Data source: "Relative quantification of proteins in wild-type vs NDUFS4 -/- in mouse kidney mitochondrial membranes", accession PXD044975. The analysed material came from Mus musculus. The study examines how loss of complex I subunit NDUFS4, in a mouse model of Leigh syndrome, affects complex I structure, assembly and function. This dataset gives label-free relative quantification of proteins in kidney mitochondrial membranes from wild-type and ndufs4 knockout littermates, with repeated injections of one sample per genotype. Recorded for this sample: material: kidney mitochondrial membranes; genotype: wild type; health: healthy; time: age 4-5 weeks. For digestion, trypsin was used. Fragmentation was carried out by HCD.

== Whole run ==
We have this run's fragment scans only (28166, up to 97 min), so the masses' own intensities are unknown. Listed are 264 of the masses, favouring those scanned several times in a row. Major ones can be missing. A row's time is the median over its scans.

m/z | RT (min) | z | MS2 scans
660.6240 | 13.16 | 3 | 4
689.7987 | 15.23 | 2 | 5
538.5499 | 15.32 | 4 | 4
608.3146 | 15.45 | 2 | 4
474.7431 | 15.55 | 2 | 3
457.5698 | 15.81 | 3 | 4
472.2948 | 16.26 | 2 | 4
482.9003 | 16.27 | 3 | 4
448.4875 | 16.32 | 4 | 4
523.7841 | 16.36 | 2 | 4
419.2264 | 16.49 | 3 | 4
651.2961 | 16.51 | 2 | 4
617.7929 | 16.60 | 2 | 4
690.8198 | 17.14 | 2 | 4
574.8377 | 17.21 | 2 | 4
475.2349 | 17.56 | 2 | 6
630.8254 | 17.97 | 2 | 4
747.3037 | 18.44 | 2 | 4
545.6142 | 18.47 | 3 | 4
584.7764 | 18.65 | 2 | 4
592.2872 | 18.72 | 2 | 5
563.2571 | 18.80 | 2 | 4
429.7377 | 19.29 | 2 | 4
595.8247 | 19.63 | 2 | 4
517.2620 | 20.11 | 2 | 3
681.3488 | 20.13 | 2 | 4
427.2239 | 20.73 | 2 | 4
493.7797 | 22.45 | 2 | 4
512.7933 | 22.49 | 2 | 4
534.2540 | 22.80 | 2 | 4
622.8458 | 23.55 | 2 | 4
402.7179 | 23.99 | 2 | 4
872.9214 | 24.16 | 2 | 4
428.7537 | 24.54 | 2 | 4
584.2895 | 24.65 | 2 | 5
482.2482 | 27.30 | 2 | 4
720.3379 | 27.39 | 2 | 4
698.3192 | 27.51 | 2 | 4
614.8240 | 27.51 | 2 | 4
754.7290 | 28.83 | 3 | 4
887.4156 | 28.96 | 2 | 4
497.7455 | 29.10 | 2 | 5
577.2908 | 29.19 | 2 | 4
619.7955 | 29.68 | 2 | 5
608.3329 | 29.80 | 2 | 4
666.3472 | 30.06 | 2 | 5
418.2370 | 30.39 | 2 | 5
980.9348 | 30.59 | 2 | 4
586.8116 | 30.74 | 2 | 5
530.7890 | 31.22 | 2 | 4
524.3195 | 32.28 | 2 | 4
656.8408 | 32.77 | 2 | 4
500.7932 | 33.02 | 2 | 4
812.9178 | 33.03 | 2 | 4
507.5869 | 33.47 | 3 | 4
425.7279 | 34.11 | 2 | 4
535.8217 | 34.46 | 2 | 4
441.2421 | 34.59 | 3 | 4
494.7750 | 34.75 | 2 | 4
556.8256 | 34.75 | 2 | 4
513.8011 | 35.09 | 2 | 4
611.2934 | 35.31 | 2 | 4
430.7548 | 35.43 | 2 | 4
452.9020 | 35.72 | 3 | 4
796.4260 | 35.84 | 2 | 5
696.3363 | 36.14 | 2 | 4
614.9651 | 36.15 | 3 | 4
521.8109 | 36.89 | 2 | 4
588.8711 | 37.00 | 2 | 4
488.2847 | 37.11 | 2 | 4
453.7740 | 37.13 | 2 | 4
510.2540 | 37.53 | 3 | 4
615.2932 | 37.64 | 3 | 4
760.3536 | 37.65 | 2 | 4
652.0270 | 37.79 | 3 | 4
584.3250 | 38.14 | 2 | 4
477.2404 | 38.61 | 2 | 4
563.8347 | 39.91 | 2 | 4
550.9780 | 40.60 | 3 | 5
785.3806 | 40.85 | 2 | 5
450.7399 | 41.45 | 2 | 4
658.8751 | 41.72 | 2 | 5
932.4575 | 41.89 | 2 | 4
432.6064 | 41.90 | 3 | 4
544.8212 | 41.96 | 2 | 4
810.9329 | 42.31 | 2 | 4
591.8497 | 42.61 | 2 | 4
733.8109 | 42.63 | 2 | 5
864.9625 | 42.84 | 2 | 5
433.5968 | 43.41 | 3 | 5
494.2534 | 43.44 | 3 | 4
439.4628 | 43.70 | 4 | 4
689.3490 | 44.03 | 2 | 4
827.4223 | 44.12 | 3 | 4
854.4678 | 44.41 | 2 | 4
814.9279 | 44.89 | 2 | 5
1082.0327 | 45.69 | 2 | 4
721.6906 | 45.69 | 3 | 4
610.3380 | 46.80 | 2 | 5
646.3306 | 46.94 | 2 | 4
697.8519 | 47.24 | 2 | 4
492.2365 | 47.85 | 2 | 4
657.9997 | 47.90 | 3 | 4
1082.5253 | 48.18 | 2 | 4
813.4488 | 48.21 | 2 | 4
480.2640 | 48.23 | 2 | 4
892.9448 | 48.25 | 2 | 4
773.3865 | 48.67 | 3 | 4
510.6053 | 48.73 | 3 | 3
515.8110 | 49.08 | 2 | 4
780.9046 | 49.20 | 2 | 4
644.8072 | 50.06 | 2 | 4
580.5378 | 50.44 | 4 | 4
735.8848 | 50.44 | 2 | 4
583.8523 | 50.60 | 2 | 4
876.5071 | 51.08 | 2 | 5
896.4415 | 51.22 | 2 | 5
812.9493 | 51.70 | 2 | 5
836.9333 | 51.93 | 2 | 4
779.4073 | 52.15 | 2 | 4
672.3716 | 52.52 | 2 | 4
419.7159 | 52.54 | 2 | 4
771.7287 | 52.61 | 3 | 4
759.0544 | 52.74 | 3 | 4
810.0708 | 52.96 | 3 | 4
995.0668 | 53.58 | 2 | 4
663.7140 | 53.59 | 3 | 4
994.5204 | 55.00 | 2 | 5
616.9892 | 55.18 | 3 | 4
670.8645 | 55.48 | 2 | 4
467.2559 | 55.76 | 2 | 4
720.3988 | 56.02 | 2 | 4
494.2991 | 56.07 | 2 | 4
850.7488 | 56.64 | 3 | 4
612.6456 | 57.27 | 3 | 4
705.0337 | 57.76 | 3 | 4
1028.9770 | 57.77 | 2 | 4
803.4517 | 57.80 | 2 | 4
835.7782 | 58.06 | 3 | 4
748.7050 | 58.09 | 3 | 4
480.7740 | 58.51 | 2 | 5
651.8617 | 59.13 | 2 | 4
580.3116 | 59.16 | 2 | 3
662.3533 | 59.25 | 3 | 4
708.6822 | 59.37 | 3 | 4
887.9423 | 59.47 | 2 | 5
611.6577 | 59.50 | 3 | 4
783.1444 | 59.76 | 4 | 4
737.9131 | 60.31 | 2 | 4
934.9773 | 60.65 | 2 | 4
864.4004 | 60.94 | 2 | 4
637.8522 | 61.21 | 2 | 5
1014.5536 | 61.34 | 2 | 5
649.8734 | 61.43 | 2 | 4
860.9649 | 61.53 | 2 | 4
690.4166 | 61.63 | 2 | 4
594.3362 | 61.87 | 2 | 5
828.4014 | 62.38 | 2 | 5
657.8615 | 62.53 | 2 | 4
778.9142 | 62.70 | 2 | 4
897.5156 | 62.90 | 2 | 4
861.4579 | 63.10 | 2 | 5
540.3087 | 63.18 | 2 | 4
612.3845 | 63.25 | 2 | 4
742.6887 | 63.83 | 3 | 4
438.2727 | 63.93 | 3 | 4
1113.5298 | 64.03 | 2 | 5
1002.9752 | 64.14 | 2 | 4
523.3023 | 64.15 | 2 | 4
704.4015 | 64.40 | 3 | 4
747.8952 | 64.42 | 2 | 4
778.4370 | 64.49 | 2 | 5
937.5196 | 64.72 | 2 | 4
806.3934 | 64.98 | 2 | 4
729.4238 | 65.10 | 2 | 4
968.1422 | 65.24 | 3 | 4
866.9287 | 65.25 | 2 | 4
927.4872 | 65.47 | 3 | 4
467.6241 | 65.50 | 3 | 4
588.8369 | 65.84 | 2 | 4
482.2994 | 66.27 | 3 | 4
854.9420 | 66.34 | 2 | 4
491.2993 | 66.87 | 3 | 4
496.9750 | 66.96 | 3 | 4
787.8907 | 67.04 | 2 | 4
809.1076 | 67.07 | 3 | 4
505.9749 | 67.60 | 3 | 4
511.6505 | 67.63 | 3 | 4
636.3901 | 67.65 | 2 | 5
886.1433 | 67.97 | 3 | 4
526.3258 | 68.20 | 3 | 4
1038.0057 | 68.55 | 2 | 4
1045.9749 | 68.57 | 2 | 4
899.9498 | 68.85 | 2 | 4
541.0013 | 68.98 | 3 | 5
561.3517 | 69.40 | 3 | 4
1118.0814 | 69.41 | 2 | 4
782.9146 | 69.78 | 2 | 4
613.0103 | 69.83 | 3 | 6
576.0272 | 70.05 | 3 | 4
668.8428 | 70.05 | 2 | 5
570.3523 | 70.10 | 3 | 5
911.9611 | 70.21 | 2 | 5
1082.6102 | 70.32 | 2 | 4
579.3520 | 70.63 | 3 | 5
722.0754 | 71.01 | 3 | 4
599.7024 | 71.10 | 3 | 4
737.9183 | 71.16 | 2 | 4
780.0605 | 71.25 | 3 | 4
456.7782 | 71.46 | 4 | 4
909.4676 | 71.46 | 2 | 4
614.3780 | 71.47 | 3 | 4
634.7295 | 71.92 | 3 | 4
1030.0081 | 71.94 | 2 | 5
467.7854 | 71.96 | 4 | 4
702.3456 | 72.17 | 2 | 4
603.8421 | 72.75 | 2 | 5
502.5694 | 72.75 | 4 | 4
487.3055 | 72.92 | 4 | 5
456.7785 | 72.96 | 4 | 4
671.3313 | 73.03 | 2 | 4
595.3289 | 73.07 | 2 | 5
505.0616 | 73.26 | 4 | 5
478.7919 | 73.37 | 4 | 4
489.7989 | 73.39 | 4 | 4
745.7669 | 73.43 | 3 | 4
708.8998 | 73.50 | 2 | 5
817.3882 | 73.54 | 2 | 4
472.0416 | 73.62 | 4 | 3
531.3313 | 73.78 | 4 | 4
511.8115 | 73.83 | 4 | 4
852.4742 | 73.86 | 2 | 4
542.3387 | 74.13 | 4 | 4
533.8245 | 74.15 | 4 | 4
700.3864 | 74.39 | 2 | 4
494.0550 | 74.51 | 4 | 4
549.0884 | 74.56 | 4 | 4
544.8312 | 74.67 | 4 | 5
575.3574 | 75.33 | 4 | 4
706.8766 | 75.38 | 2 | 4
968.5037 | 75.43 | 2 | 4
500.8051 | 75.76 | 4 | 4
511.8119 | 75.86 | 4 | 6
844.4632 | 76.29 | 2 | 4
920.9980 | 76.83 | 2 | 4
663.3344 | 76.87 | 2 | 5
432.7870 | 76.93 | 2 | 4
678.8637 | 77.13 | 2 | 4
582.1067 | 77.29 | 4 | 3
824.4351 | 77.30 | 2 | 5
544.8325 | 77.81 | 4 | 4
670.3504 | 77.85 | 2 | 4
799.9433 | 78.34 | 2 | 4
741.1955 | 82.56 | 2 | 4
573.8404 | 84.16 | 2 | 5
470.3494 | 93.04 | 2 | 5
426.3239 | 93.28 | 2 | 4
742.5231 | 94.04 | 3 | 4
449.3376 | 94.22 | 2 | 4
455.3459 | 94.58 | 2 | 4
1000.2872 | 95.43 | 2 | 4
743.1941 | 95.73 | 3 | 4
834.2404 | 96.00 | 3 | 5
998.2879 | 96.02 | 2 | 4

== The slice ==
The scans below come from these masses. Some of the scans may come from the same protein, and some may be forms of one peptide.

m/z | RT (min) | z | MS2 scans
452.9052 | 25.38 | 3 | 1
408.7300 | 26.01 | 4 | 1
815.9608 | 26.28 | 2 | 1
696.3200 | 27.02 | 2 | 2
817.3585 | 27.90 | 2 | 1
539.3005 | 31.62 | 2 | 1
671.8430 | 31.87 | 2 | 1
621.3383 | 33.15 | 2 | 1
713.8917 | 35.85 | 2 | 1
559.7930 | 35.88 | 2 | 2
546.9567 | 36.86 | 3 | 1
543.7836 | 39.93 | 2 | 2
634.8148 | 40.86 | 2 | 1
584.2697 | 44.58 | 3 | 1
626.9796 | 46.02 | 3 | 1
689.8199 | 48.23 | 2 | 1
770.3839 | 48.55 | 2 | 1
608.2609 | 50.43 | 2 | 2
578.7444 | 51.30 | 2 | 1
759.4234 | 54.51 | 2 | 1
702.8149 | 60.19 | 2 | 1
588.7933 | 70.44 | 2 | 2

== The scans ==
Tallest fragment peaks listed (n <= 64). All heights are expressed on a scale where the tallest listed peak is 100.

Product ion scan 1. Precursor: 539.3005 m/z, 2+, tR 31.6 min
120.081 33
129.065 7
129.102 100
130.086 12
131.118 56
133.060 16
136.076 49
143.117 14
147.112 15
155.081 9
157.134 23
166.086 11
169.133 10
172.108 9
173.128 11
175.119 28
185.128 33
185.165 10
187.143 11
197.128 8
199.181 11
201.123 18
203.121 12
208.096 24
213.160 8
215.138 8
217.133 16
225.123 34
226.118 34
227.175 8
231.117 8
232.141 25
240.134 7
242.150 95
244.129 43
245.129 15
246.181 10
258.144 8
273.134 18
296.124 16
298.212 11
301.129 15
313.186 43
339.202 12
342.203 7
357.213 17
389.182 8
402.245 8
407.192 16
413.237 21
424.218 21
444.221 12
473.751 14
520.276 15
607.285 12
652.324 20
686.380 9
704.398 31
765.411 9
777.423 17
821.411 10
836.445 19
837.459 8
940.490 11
Assignments: 133.06 y1 +N, 296.12 y2 +Y, 424.22 y3 +K, 652.32 y5 +LD, 765.41 y6 +L, 836.45 y7 +A, 242.15 b2 +IQ, 313.19 b3 +A, 407.19 y3-NH3, 473.75 y8-H2O++, 225.12 b2-NH3, 298.21 internal-ALL, 342.20 internal-LLD, 357.21 internal-LDK, 413.24 internal-ALLD, 520.28 internal-LDKY, 136.08 imm. Y
Sequences that fit:
1) IQALLDKYN (confidence 99%)
From: Catalase (Cat, P24270)

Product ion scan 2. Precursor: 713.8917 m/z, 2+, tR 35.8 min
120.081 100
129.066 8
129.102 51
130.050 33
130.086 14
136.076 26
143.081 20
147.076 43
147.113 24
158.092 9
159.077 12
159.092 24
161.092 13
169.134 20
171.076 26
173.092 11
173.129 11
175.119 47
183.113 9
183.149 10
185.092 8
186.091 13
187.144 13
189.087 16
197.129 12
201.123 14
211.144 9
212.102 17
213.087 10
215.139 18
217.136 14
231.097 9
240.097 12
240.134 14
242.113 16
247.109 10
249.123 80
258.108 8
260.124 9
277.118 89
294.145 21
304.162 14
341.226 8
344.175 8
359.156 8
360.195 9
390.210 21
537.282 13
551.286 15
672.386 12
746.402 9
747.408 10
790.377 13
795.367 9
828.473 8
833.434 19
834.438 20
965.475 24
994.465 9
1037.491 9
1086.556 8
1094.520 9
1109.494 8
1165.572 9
Assignments: 175.12 y1 +R, 672.39 y5, 828.47 y7 +GV, 1086.56 y9 +EE, 341.23 b3 +IAR, 158.09 y1-NH3, 344.18 y2-NH3, 834.44 b8-H2O, 159.09 imm. W
Sequences that fit:
1) IAREEGVPTLWR (confidence 90%)
From: Mitochondrial 2-oxoglutarate/malate carrier protein (Slc25a11, Q9CR62)

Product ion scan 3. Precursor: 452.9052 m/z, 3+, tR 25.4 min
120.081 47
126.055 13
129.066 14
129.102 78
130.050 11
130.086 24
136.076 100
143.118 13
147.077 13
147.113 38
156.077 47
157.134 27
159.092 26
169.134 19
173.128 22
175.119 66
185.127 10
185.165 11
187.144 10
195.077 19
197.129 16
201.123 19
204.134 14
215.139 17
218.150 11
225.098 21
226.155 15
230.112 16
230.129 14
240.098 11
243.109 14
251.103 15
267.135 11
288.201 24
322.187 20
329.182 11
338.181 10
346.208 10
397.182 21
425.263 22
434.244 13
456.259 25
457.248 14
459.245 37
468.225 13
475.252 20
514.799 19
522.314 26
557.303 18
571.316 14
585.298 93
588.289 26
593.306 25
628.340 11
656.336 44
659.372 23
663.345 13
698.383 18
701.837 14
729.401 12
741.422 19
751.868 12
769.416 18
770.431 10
Assignments: 175.12 y1 +R, 322.19 y2 +F, 459.25 y3 +H, 230.13 y3++, 588.29 y4 +E, 185.13 b2 +AI, 456.26 b4 +RD, 585.30 b5 +E, 656.34 b6 +A, 769.42 b7 +I, 157.13 a2, 557.30 a5, 628.34 a6, 741.42 a7, 120.08 imm. F
Sequences that fit:
1) AIRDEAIEHFR (confidence 99%)
From: Complex I intermediate-associated protein 30, mitochondrial (Ndufaf1, Q9CWX2)

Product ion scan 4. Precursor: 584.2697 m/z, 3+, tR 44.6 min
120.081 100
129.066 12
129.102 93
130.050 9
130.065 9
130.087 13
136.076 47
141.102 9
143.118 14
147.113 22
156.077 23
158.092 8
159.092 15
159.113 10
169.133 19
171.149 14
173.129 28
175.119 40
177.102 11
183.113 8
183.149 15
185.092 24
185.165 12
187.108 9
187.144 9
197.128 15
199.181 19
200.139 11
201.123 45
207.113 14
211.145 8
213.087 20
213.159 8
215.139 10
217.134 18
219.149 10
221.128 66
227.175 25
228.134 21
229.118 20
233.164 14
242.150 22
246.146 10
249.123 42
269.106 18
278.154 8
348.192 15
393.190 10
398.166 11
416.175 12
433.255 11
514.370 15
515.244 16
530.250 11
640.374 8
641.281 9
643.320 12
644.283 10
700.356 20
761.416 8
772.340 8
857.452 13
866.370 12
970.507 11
Assignments: 147.11 y1 +K, 278.15 y2 +M, 866.37 y7, 269.11 b2 +HM, 416.18 b3 +F, 515.24 b4 +V, 644.28 b5 +E, 772.34 b6 +Q, 129.10 y1-H2O, 130.09 y1-NH3, 398.17 b3-H2O, 249.12 b4-H2O++, 120.08 imm. F
Sequences that fit:
1) HMFVEQIDMDQVMK (confidence 99%)
From: Phospholipase ABHD3 (Abhd3, Q91ZH7)

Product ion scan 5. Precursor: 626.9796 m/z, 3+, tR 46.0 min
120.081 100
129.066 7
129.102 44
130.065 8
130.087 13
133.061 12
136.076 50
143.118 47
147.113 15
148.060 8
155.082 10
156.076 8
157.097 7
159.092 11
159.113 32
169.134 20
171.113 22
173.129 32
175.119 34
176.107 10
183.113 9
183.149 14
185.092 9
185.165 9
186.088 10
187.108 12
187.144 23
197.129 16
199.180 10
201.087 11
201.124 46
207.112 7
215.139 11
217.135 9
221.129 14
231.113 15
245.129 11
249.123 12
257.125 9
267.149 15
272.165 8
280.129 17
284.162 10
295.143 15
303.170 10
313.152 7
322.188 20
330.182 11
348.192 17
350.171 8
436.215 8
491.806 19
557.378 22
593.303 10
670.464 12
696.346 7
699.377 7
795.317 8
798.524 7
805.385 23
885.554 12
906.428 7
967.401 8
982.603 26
Assignments: 147.11 y1 +K, 436.22 y4 +TGM, 795.32 y7 +DED, 967.40 y9 +TA, 187.11 b2 +SV, 284.16 b3 +P, 129.10 y1-H2O, 130.09 y1-NH3, 159.11 a2
Sequences that fit:
1) SVPVSLQSLTADEDTGMK with an M+1 precursor (confidence 70%)
From: Solute carrier family 22 member 2 (Slc22a2, O70577), if the peptide is right

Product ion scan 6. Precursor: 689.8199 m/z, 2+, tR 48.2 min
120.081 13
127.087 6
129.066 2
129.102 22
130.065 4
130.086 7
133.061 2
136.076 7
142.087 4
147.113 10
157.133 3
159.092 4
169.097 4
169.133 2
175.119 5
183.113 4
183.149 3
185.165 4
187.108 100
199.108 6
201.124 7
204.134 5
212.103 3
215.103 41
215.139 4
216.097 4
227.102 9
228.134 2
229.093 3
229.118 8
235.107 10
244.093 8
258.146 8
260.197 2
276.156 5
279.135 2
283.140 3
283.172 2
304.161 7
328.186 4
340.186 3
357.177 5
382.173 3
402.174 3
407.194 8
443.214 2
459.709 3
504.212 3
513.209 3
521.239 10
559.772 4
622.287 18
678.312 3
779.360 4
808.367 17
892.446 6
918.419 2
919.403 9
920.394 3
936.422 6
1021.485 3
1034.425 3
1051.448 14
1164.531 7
Assignments: 147.11 y1 +K, 276.16 y2 +E, 407.19 y3 +M, 521.24 y4 +N, 622.29 y5 +T, 808.37 y6 +W, 936.42 y7 +Q, 1051.45 y8 +D, 1164.53 y9 +L, 215.10 b2 +DV, 328.19 b3 +L, 443.21 b4 +D, 129.10 y1-H2O, 130.09 y1-NH3, 258.15 y2-H2O, 504.21 y4-NH3, 918.42 y7-H2O, 919.40 y7-NH3, 459.71 y7-H2O++, 1034.43 y8-NH3, 187.11 a2, 201.12 internal-LD-CO, 216.10 internal-TN, 229.12 internal-LD, 244.09 internal-DQ, 357.18 internal-LDQ, 402.17 internal-WTN, 159.09 imm. W
Sequences that fit:
1) DVLDQWTNMEK (confidence 99%)
From: Acyl-coenzyme A synthetase ACSM3, mitochondrial (Acsm3, Q3UNX5)

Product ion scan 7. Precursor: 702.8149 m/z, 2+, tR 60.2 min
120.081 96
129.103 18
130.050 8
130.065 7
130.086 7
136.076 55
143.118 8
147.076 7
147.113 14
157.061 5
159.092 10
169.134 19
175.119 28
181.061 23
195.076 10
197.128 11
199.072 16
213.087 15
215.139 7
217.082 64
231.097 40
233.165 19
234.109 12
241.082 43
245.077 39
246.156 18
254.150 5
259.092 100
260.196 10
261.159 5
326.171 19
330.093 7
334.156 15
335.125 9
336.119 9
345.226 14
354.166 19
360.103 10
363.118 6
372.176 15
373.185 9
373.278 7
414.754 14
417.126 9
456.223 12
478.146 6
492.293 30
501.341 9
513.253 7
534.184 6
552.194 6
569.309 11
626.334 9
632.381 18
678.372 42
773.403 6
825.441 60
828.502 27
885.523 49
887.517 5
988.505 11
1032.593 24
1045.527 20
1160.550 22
Assignments: 175.12 y1 +R, 246.16 y2 +A, 345.23 y3 +V, 492.29 y4 +F, 678.37 y5 +W, 825.44 y6 +F, 988.51 y7 +Y, 1045.53 y8 +G, 1160.55 y9 +D, 245.08 b2 +DE, 360.10 b3 +D, 417.13 b4 +G, 217.08 a2, 334.16 internal-FW, 336.12 internal-DGY, 120.08 imm. F, 136.08 imm. Y, 159.09 imm. W
Sequences that fit:
1) DEDGYFWFVAR (confidence 99%)
From: Acyl-coenzyme A synthetase ACSM3, mitochondrial (Acsm3, Q3UNX5)

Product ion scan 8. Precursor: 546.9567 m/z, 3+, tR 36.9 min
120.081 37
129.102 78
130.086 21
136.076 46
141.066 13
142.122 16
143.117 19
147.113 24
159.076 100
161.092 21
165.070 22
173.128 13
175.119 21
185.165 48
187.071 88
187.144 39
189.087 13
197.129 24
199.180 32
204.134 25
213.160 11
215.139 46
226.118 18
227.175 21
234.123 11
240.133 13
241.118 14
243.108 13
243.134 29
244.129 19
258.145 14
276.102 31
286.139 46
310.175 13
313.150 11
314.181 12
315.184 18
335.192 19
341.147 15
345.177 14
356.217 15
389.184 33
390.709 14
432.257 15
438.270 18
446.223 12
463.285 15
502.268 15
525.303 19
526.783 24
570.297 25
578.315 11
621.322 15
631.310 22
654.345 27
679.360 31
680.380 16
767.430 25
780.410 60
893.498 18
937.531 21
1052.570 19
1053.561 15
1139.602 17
Assignments: 147.11 y1 +K, 310.18 y2 +Y, 438.27 y3 +K, 654.35 y5 +TD, 767.43 y6 +L, 937.53 y8 +GL, 1052.57 y9 +N[+0.9840], 526.78 y9++, 1139.60 y10 +S, 570.30 y10++, 187.07 b2 +DA, 286.14 b3 +V, 129.10 y1-H2O, 130.09 y1-NH3, 159.08 a2, 258.15 a3, 345.18 internal-TDK, 136.08 imm. Y
Sequences that fit:
1) DAVITSN[+0.9840]GLLTDKYK (confidence 99%)
From: Alpha-aminoadipic semialdehyde synthase, mitochondrial (Aass, Q99K67)

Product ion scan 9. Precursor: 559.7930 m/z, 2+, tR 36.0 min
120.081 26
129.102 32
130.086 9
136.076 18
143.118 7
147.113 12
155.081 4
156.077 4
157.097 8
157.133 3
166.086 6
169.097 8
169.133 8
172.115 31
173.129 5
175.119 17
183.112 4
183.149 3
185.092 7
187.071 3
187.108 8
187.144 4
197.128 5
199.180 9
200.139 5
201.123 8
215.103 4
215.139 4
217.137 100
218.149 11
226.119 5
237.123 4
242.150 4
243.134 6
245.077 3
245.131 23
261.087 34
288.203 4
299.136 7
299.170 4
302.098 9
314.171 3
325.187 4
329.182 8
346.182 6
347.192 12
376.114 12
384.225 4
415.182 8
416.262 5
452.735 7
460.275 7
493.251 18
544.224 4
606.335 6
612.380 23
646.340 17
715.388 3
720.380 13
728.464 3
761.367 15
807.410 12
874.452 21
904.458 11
Assignments: 147.11 y1 +K, 218.15 y2 +A, 347.19 y3 +E, 460.28 y4 +I, 646.34 y6 +GE, 761.37 y7 +D, 874.45 y8 +L, 245.13 b2 +ML, 129.10 y1-H2O, 130.09 y1-NH3, 200.14 y2-H2O, 201.12 y2-NH3, 329.18 y3-H2O, 217.14 a2, 302.10 internal-DGE, 314.17 internal-IEA, 415.18 internal-LDGE
Sequences that fit:
1) MLLDGEIEAK (confidence 99%)
From: Alpha-aminoadipic semialdehyde synthase, mitochondrial (Aass, Q99K67)

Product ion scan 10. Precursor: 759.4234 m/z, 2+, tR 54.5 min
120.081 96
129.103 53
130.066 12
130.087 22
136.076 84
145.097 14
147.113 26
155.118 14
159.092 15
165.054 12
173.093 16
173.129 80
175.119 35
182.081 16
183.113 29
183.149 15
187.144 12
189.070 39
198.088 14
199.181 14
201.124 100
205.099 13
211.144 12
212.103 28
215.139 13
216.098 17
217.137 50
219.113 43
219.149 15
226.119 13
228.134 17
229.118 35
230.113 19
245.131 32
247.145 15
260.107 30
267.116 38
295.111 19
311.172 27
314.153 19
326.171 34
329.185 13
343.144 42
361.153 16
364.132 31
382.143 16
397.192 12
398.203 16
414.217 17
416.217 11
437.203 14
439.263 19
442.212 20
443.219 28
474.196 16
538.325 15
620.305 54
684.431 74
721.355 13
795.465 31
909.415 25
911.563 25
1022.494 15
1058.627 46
Assignments: 147.11 y1 +K, 684.43 y6, 911.56 y8 +VQ, 1058.63 y9 +F, 189.07 b2 +MG, 260.11 b3 +A, 361.15 b4 +T, 129.10 y1-H2O, 130.09 y1-NH3, 795.47 y7-NH3, 343.14 b4-H2O, 442.21 b5-H2O, 212.10 internal-GAT-H2O, 230.11 internal-GAT, 326.17 internal-PLD, 329.19 internal-GATV, 538.33 internal-PLDLV, 120.08 imm. F
Sequences that fit:
1) MGATVFVQPLDLVK (confidence 99%)
From: Mitochondrial 2-oxoglutarate/malate carrier protein (Slc25a11, Q9CR62)

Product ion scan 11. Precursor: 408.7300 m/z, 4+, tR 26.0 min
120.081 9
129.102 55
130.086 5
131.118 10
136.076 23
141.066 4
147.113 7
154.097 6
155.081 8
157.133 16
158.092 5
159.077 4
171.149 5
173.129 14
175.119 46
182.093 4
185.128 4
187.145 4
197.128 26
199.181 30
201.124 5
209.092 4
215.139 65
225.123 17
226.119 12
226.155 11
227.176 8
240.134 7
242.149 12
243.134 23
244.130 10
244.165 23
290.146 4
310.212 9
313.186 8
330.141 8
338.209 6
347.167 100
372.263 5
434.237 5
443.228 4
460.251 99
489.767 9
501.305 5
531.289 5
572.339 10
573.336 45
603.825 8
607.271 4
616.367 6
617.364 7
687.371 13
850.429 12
Against scan 1, the neutral mass is about 554.30 Da heavier. Shared peaks include scan 1's b2 and b3. Moved by the same mass: that scan's y1 to 687.37 (y6 here), y2 to 850.43 (y7 here).
Assignments: 147.11 y1 +K, 244.17 y2 +P, 372.26 y3 +K, 501.31 y4 +E, 572.34 y5 +A, 687.37 y6 +N[+0.9840], 850.43 y7 +Y, 489.77 y8++ +K, 603.83 y10++ +LD, 242.15 b2 +IQ, 313.19 b3 +A, 129.10 y1-H2O, 130.09 y1-NH3, 226.16 y2-H2O, 225.12 b2-NH3, 136.08 imm. Y
Sequences that fit:
1) IQALLDKYN[+0.9840]AEKPK (confidence 99%)
From: Catalase (Cat, P24270)

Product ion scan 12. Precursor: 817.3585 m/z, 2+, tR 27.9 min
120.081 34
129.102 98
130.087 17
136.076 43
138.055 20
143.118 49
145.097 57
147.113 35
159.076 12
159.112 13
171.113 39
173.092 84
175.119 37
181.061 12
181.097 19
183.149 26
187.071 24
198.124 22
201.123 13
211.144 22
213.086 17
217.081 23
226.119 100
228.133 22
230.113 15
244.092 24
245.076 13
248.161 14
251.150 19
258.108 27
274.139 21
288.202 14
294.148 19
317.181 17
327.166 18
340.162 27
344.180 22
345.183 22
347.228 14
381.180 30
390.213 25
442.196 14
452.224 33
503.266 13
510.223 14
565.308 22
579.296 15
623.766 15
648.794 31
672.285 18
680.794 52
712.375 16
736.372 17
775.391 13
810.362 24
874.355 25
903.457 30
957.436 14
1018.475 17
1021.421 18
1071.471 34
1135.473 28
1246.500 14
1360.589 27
Assignments: 147.11 y1 +K, 294.15 y2 +M[+15.9949], 381.18 y3 +S, 510.22 y4 +E, 874.36 y7 +SNY, 1021.42 y8 +F, 1135.47 y9 +N, 1360.59 y11 +PQ, 680.79 y11++, 173.09 b2 +TA, 274.14 b3 +T, 129.10 y1-H2O, 130.09 y1-NH3, 317.18 y3-CH4SO, 810.36 y7-CH4SO, 957.44 y8-CH4SO, 1071.47 y9-CH4SO, 1246.50 y10-NH3, 648.79 y11-CH4SO++, 672.29 y11-NH3++, 145.10 a2, 327.17 internal-TPQ, 340.16 internal-PQN, 120.08 imm. F, 136.08 imm. Y
Sequences that fit:
1) TATPQNFSNYESM[+15.9949]K (confidence 99%)
From: Acyl-coenzyme A synthetase ACSM3, mitochondrial (Acsm3, Q3UNX5)

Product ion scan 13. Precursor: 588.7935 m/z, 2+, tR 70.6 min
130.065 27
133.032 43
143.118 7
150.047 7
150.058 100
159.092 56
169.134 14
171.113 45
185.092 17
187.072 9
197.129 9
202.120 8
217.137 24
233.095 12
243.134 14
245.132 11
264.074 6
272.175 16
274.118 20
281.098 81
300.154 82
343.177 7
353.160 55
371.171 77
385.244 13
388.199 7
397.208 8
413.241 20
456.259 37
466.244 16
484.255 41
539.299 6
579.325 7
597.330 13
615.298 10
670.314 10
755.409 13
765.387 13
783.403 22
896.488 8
Assignments: 150.06 y1 +M, 281.10 y2 +M, 171.11 b2 +LG, 300.15 b3 +E, 413.24 b4 +L, 597.33 b6 +PS, 783.40 b7 +W, 896.49 b8 +I, 765.39 b7-H2O, 143.12 a2, 385.24 a4, 755.41 a7, 185.09 internal-PS, 187.07 internal-GE, 217.14 internal-IM-CO, 243.13 internal-EL, 245.13 internal-IM, 274.12 internal-SW, 353.16 internal-PSW-H2O, 371.17 internal-PSW, 397.21 internal-GELP, 484.26 internal-LPSW, 615.30 internal-PSWIM, 159.09 imm. W
Sequences that fit:
1) LGELPSWIMM (confidence 99%)
From: ATP synthase F(0) complex subunit f, mitochondrial (Atp5mf, P56135)

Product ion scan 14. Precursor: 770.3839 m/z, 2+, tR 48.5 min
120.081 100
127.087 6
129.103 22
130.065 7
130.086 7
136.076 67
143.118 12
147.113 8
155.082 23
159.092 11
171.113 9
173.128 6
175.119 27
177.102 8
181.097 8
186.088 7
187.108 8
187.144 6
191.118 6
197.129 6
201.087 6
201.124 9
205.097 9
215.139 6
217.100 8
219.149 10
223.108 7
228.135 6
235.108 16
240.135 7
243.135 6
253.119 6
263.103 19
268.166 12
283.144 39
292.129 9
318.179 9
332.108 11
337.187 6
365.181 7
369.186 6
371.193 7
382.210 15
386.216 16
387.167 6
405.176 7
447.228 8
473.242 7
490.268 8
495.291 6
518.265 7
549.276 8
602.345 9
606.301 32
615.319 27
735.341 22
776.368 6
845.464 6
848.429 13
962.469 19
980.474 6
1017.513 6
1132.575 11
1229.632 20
Assignments: 175.12 y1 +R, 386.22 y3 +PN, 549.28 y4 +Y, 606.30 y5 +G, 735.34 y6 +E, 848.43 y7 +L, 962.47 y8 +N, 1132.58 y10 +GL, 1229.63 y11 +P, 615.32 y11++, 369.19 y3-NH3, 283.14 a2, 127.09 internal-PG-CO, 143.12 internal-GL-CO, 155.08 internal-PG, 171.11 internal-GL, 215.14 internal-LE-CO, 228.14 internal-LN, 243.14 internal-LE, 268.17 internal-PGL, 382.21 internal-PGLN, 495.29 internal-PGLNL, 120.08 imm. F, 136.08 imm. Y
Sequences that fit:
1) YFPGLNLEGYPNR (confidence 99%)
From: Alpha-aminoadipic semialdehyde synthase, mitochondrial (Aass, Q99K67)

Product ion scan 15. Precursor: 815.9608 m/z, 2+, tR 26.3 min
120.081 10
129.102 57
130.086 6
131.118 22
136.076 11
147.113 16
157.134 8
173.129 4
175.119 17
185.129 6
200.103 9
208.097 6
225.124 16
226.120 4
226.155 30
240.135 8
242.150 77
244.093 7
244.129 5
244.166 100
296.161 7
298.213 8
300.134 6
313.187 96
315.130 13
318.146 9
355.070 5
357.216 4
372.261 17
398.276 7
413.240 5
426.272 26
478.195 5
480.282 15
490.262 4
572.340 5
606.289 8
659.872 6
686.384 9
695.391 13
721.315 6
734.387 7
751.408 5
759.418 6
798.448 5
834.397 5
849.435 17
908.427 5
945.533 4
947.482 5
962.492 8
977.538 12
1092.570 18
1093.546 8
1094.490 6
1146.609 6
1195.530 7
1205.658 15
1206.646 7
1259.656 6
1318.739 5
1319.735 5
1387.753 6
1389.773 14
Compared with scan 11, the neutral mass is about 0.98 Da lighter. Recurring here: scan 11's b2, b3, y1, y2, y3 and y5. Moved by the same mass: that scan's y6 to 686.38.
Assignments: 147.11 y1 +K, 244.17 y2 +P, 372.26 y3 +K, 572.34 y5 +AE, 686.38 y6 +N, 977.54 y8 +KY, 1092.57 y9 +D, 1205.66 y10 +L, 1318.74 y11 +L, 659.87 y11++, 1389.77 y12 +A, 695.39 y12++, 759.42 y13++ +Q, 242.15 b2 +IQ, 313.19 b3 +A, 426.27 b4 +L, 945.53 b8, 1259.66 b11 +NAE, 1387.75 b12 +K, 129.10 y1-H2O, 130.09 y1-NH3, 226.16 y2-H2O, 225.12 b2-NH3, 296.16 b3-NH3, 398.28 a4, 157.13 internal-AL-CO, 185.13 internal-AL, 200.10 internal-QA, 244.13 internal-DK, 298.21 internal-ALL, 315.13 internal-NAE, 357.22 internal-LDK, 413.24 internal-ALLD, 478.20 internal-YNAE, 136.08 imm. Y, 1319.74 y11 iso1
Sequences that fit:
1) IQALLDKYNAEKPK (confidence 99%)
From: Catalase (Cat, P24270)

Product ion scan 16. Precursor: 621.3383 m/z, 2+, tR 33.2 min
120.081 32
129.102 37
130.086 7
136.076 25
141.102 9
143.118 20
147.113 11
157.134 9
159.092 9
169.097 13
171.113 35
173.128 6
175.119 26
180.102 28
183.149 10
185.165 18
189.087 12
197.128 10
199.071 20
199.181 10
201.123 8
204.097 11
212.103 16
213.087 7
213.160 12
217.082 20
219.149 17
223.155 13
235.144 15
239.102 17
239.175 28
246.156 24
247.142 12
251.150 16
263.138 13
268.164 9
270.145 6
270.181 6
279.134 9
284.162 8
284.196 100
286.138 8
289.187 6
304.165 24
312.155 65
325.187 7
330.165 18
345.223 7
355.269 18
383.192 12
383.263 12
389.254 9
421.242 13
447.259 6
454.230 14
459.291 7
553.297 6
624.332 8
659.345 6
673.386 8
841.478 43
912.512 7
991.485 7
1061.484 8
Assignments: 147.11 y1 +K, 289.19 y3 +AA, 459.29 y5 +AV, 673.39 y7 +VD, 841.48 y9 +PA, 421.24 y9++, 912.51 y10 +A, 217.08 b2 +DT, 330.17 b3 +L, 129.10 y1-H2O, 130.09 y1-NH3, 201.12 y2-NH3, 199.07 b2-H2O, 312.16 b3-H2O, 383.19 b4-H2O, 189.09 a2, 268.16 internal-PAV, 286.14 internal-AVD, 454.23 internal-PAVDA, 553.30 internal-PAVDAV
Sequences that fit:
1) DTLAPAVDAVAAK (confidence 99%)
From: Acyl-coenzyme A synthetase ACSM3, mitochondrial (Acsm3, Q3UNX5)

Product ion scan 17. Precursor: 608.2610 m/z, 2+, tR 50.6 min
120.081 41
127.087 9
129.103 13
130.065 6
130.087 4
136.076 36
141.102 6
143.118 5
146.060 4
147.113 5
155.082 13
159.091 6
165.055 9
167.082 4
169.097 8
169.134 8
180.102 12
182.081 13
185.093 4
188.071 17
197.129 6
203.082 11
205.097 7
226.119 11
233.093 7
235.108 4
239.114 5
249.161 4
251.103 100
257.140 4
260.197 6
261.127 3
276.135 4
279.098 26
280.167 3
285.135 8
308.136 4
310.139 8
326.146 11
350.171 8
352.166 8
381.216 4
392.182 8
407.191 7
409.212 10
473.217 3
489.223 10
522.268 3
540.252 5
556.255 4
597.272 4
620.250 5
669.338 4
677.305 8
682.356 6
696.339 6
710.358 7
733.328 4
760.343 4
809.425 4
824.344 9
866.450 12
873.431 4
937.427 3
Assignments: 205.10 y1 +W, 352.17 y2 +F, 489.22 y3 +H, 677.31 y5 +ST, 824.34 y6 +M[+15.9949], 937.43 y7 +L, 279.10 b2 +DY, 392.18 b3 +L, 760.34 y6-CH4SO, 873.43 y7-CH4SO, 251.10 a2, 239.11 internal-TH, 257.14 internal-HF-CO, 261.13 internal-LM[+15.9949], 285.14 internal-HF, 308.14 internal-STH-H2O, 326.15 internal-STH, 473.22 internal-STHF, 120.08 imm. F, 136.08 imm. Y, 159.09 imm. W
Sequences that fit:
1) DYLM[+15.9949]STHFW (confidence 99%)
From: Mitochondrial pyruvate carrier 1 (Mpc1, P63030)

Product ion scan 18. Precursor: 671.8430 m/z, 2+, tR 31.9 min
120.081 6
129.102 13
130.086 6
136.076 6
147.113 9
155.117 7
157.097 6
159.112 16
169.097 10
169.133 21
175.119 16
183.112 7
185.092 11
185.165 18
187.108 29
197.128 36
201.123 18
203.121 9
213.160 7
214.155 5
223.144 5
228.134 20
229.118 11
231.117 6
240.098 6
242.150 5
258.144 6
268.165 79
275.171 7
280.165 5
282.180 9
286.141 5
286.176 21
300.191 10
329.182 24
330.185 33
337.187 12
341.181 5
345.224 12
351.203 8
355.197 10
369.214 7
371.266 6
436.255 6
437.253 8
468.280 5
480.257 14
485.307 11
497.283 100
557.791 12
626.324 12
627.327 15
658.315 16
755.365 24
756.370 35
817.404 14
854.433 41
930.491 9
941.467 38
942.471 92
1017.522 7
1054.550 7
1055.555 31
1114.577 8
Assignments: 147.11 y1 +K, 275.17 y2 +Q, 817.40 y7, 930.49 y8 +L, 1017.52 y9 +S, 1114.58 y10 +P, 557.79 y10++, 229.12 b2 +ID, 129.10 y1-H2O, 130.09 y1-NH3, 258.14 y2-NH3, 201.12 a2
Sequences that fit:
1) IDPSLGLNEEQK (confidence 85%)
From: Isobutyryl-CoA dehydrogenase, mitochondrial (Acad8, Q9D7B6)

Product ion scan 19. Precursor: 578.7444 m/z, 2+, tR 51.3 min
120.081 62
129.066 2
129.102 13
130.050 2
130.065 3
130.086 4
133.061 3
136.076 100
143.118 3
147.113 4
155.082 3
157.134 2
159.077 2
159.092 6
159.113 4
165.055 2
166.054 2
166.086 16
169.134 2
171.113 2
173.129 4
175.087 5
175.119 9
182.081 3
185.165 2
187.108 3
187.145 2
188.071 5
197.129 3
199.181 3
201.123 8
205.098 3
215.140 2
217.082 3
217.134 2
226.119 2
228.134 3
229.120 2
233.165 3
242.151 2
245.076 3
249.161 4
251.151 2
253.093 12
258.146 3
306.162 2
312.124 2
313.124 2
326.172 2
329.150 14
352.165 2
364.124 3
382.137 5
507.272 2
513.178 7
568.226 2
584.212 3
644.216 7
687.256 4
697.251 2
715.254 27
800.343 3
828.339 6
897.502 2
Assignments: 166.09 y1 +F, 329.15 y2 +Y, 253.09 b2 +HD, 382.14 b3 +E, 513.18 b4 +M, 644.22 b5 +M, 715.25 b6 +A, 828.34 b7 +I, 364.12 b3-H2O, 687.26 a6, 800.34 a7, 217.08 internal-DE-CO, 245.08 internal-DE, 120.08 imm. F, 136.08 imm. Y
Sequences that fit:
1) HDEMMAIYF (confidence 99%)
From: Acyl-coenzyme A synthetase ACSM3, mitochondrial (Acsm3, Q3UNX5)

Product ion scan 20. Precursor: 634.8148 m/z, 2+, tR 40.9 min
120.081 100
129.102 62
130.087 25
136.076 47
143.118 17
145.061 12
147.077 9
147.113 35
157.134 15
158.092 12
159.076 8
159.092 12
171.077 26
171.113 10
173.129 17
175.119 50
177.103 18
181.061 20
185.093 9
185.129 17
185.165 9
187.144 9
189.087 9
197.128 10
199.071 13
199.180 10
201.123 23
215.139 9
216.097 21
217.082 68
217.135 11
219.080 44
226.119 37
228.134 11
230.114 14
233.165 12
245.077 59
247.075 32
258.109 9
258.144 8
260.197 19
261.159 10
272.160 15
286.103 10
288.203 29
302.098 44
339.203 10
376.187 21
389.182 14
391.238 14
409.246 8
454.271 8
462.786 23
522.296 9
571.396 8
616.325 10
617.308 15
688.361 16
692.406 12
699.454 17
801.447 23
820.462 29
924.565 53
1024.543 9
Assignments: 147.11 y1 +K, 260.20 y2 +L, 391.24 y3 +M, 692.41 y6 +TTV, 820.46 y8 +GA, 1024.54 y10 +GF, 245.08 b2 +DE, 302.10 b3 +G, 129.10 y1-H2O, 130.09 y1-NH3, 217.08 a2, 230.11 internal-GAT, 120.08 imm. F
Sequences that fit:
1) DEGFGATTVMLK (confidence 99%)
From: Hypoxia up-regulated protein 1 (Hyou1, Q9JKR6)

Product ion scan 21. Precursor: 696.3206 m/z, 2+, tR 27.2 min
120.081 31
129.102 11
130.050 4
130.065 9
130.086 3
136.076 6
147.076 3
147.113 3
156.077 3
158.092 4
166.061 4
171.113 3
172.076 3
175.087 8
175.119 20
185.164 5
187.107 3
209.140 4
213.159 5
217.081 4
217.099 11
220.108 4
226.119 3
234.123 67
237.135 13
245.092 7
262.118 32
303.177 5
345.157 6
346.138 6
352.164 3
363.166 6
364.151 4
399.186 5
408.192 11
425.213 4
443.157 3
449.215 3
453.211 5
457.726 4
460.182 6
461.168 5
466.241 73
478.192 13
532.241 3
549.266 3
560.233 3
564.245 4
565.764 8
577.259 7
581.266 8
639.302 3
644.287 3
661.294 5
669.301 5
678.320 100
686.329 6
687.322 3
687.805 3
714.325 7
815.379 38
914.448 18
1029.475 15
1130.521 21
Assignments: 175.12 y1 +R, 303.18 y3 +GA, 466.24 y4 +Y, 581.27 y5 +D, 678.32 y6 +P, 815.38 y7 +H, 408.19 y7++, 914.45 y8 +V, 457.73 y8++, 1029.48 y9 +D, 1130.52 y10 +T, 565.76 y10++, 639.30 y11++ +F, 262.12 b2 +NF, 363.17 b3 +T, 478.19 b4 +D, 577.26 b5 +V, 714.33 b6 +H, 158.09 y1-NH3, 449.22 y4-NH3, 564.25 y5-NH3, 661.29 y6-NH3, 399.19 y7-H2O++, 245.09 b2-NH3, 345.16 b3-H2O, 346.14 b3-NH3, 460.18 b4-H2O, 461.17 b4-NH3, 560.23 b5-NH3, 234.12 a2, 549.27 a5, 686.33 a6, 687.81 prec-NH3++, 209.14 internal-VH-CO, 217.08 internal-TD, 237.14 internal-VH, 352.16 internal-DVH, 364.15 internal-FTD, 453.21 internal-TDVH, 120.08 imm. F, 136.08 imm. Y
Sequences that fit:
1) NFTDVHPDYGAR (confidence 99%)
From: Catalase (Cat, P24270)

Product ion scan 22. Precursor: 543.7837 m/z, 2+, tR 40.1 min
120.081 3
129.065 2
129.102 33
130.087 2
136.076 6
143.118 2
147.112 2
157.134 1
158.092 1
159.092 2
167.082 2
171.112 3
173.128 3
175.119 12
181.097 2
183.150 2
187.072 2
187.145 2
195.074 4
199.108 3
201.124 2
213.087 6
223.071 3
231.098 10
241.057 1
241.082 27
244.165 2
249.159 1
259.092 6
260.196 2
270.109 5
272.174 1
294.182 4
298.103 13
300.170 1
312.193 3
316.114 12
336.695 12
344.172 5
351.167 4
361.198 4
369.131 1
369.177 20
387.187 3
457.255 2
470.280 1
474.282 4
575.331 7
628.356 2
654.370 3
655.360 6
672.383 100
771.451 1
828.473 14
Compared with scan 2, the neutral mass is about 340.22 Da lighter. The peaks in common include scan 2's y1, y5 and y7.
Assignments: 175.12 y1 +R, 361.20 y2 +W, 474.28 y3 +L, 575.33 y4 +T, 672.38 y5 +P, 336.70 y5++, 771.45 y6 +V, 828.47 y7 +G, 259.09 b2 +EE, 316.11 b3 +G, 158.09 y1-NH3, 344.17 y2-NH3, 457.26 y3-NH3, 654.37 y5-H2O, 655.36 y5-NH3, 241.08 b2-H2O, 298.10 b3-H2O, 231.10 a2, 171.11 internal-PT-CO, 181.10 internal-PT-H2O, 187.07 internal-EG, 199.11 internal-PT, 272.17 internal-LW-CO, 294.18 internal-PTL-H2O, 300.17 internal-LW, 312.19 internal-PTL, 159.09 imm. W
Sequences that fit:
1) EEGVPTLWR (confidence 99%)
From: Mitochondrial 2-oxoglutarate/malate carrier protein (Slc25a11, Q9CR62)

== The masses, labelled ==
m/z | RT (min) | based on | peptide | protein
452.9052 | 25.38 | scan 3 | AIRDEAIEHFR | Ndufaf1
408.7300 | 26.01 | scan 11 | IQALLDKYN[+0.9840]AEKPK | Cat
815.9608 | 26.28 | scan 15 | IQALLDKYNAEKPK | Cat
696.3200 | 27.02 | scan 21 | NFTDVHPDYGAR | Cat
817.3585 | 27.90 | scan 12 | TATPQNFSNYESM[+15.9949]K | Acsm3
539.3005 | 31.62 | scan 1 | IQALLDKYN | Cat
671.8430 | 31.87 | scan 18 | IDPSLGLNEEQK | Acad8
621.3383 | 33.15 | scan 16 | DTLAPAVDAVAAK | Acsm3
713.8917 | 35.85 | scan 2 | IAREEGVPTLWR | Slc25a11
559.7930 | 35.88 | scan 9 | MLLDGEIEAK | Aass
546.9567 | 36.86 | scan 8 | DAVITSN[+0.9840]GLLTDKYK | Aass
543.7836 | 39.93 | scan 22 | EEGVPTLWR | Slc25a11
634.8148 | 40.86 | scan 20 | DEGFGATTVMLK | Hyou1
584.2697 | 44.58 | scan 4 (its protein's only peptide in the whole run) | HMFVEQIDMDQVMK | Abhd3 (rests on one peptide)
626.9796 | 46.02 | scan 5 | SVPVSLQSLTADEDTGMK with an M+1 precursor (uncertain) | Slc22a2, if the peptide is right
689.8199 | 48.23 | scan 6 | DVLDQWTNMEK | Acsm3
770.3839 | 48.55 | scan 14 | YFPGLNLEGYPNR | Aass
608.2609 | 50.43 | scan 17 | DYLM[+15.9949]STHFW | Mpc1
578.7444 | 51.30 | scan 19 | HDEMMAIYF | Acsm3
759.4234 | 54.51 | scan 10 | MGATVFVQPLDLVK | Slc25a11
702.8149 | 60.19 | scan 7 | DEDGYFWFVAR | Acsm3
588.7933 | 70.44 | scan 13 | LGELPSWIMM | Atp5mf

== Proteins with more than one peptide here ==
- Scans 1, 11, 15 and 21: 3 peptides of Catalase (Cat, P24270). These scans cover residues 481-506 of its 527 residues.
- Scans 2, 10 and 22: 3 peptides of Mitochondrial 2-oxoglutarate/malate carrier protein (Slc25a11, Q9CR62). These scans cover residues 33-46 and 171-182 of its 314 residues.
- Scans 6, 7, 12, 16 and 19: 5 peptides of Acyl-coenzyme A synthetase ACSM3, mitochondrial (Acsm3, Q3UNX5). These scans cover residues 28-41, 57-67, 169-181, 220-228 and 460-470 of its 580 residues.
- Scans 8, 9 and 14: 3 peptides of Alpha-aminoadipic semialdehyde synthase, mitochondrial (Aass, Q99K67). These scans cover residues 446-460, 691-703 and 884-893 of its 926 residues.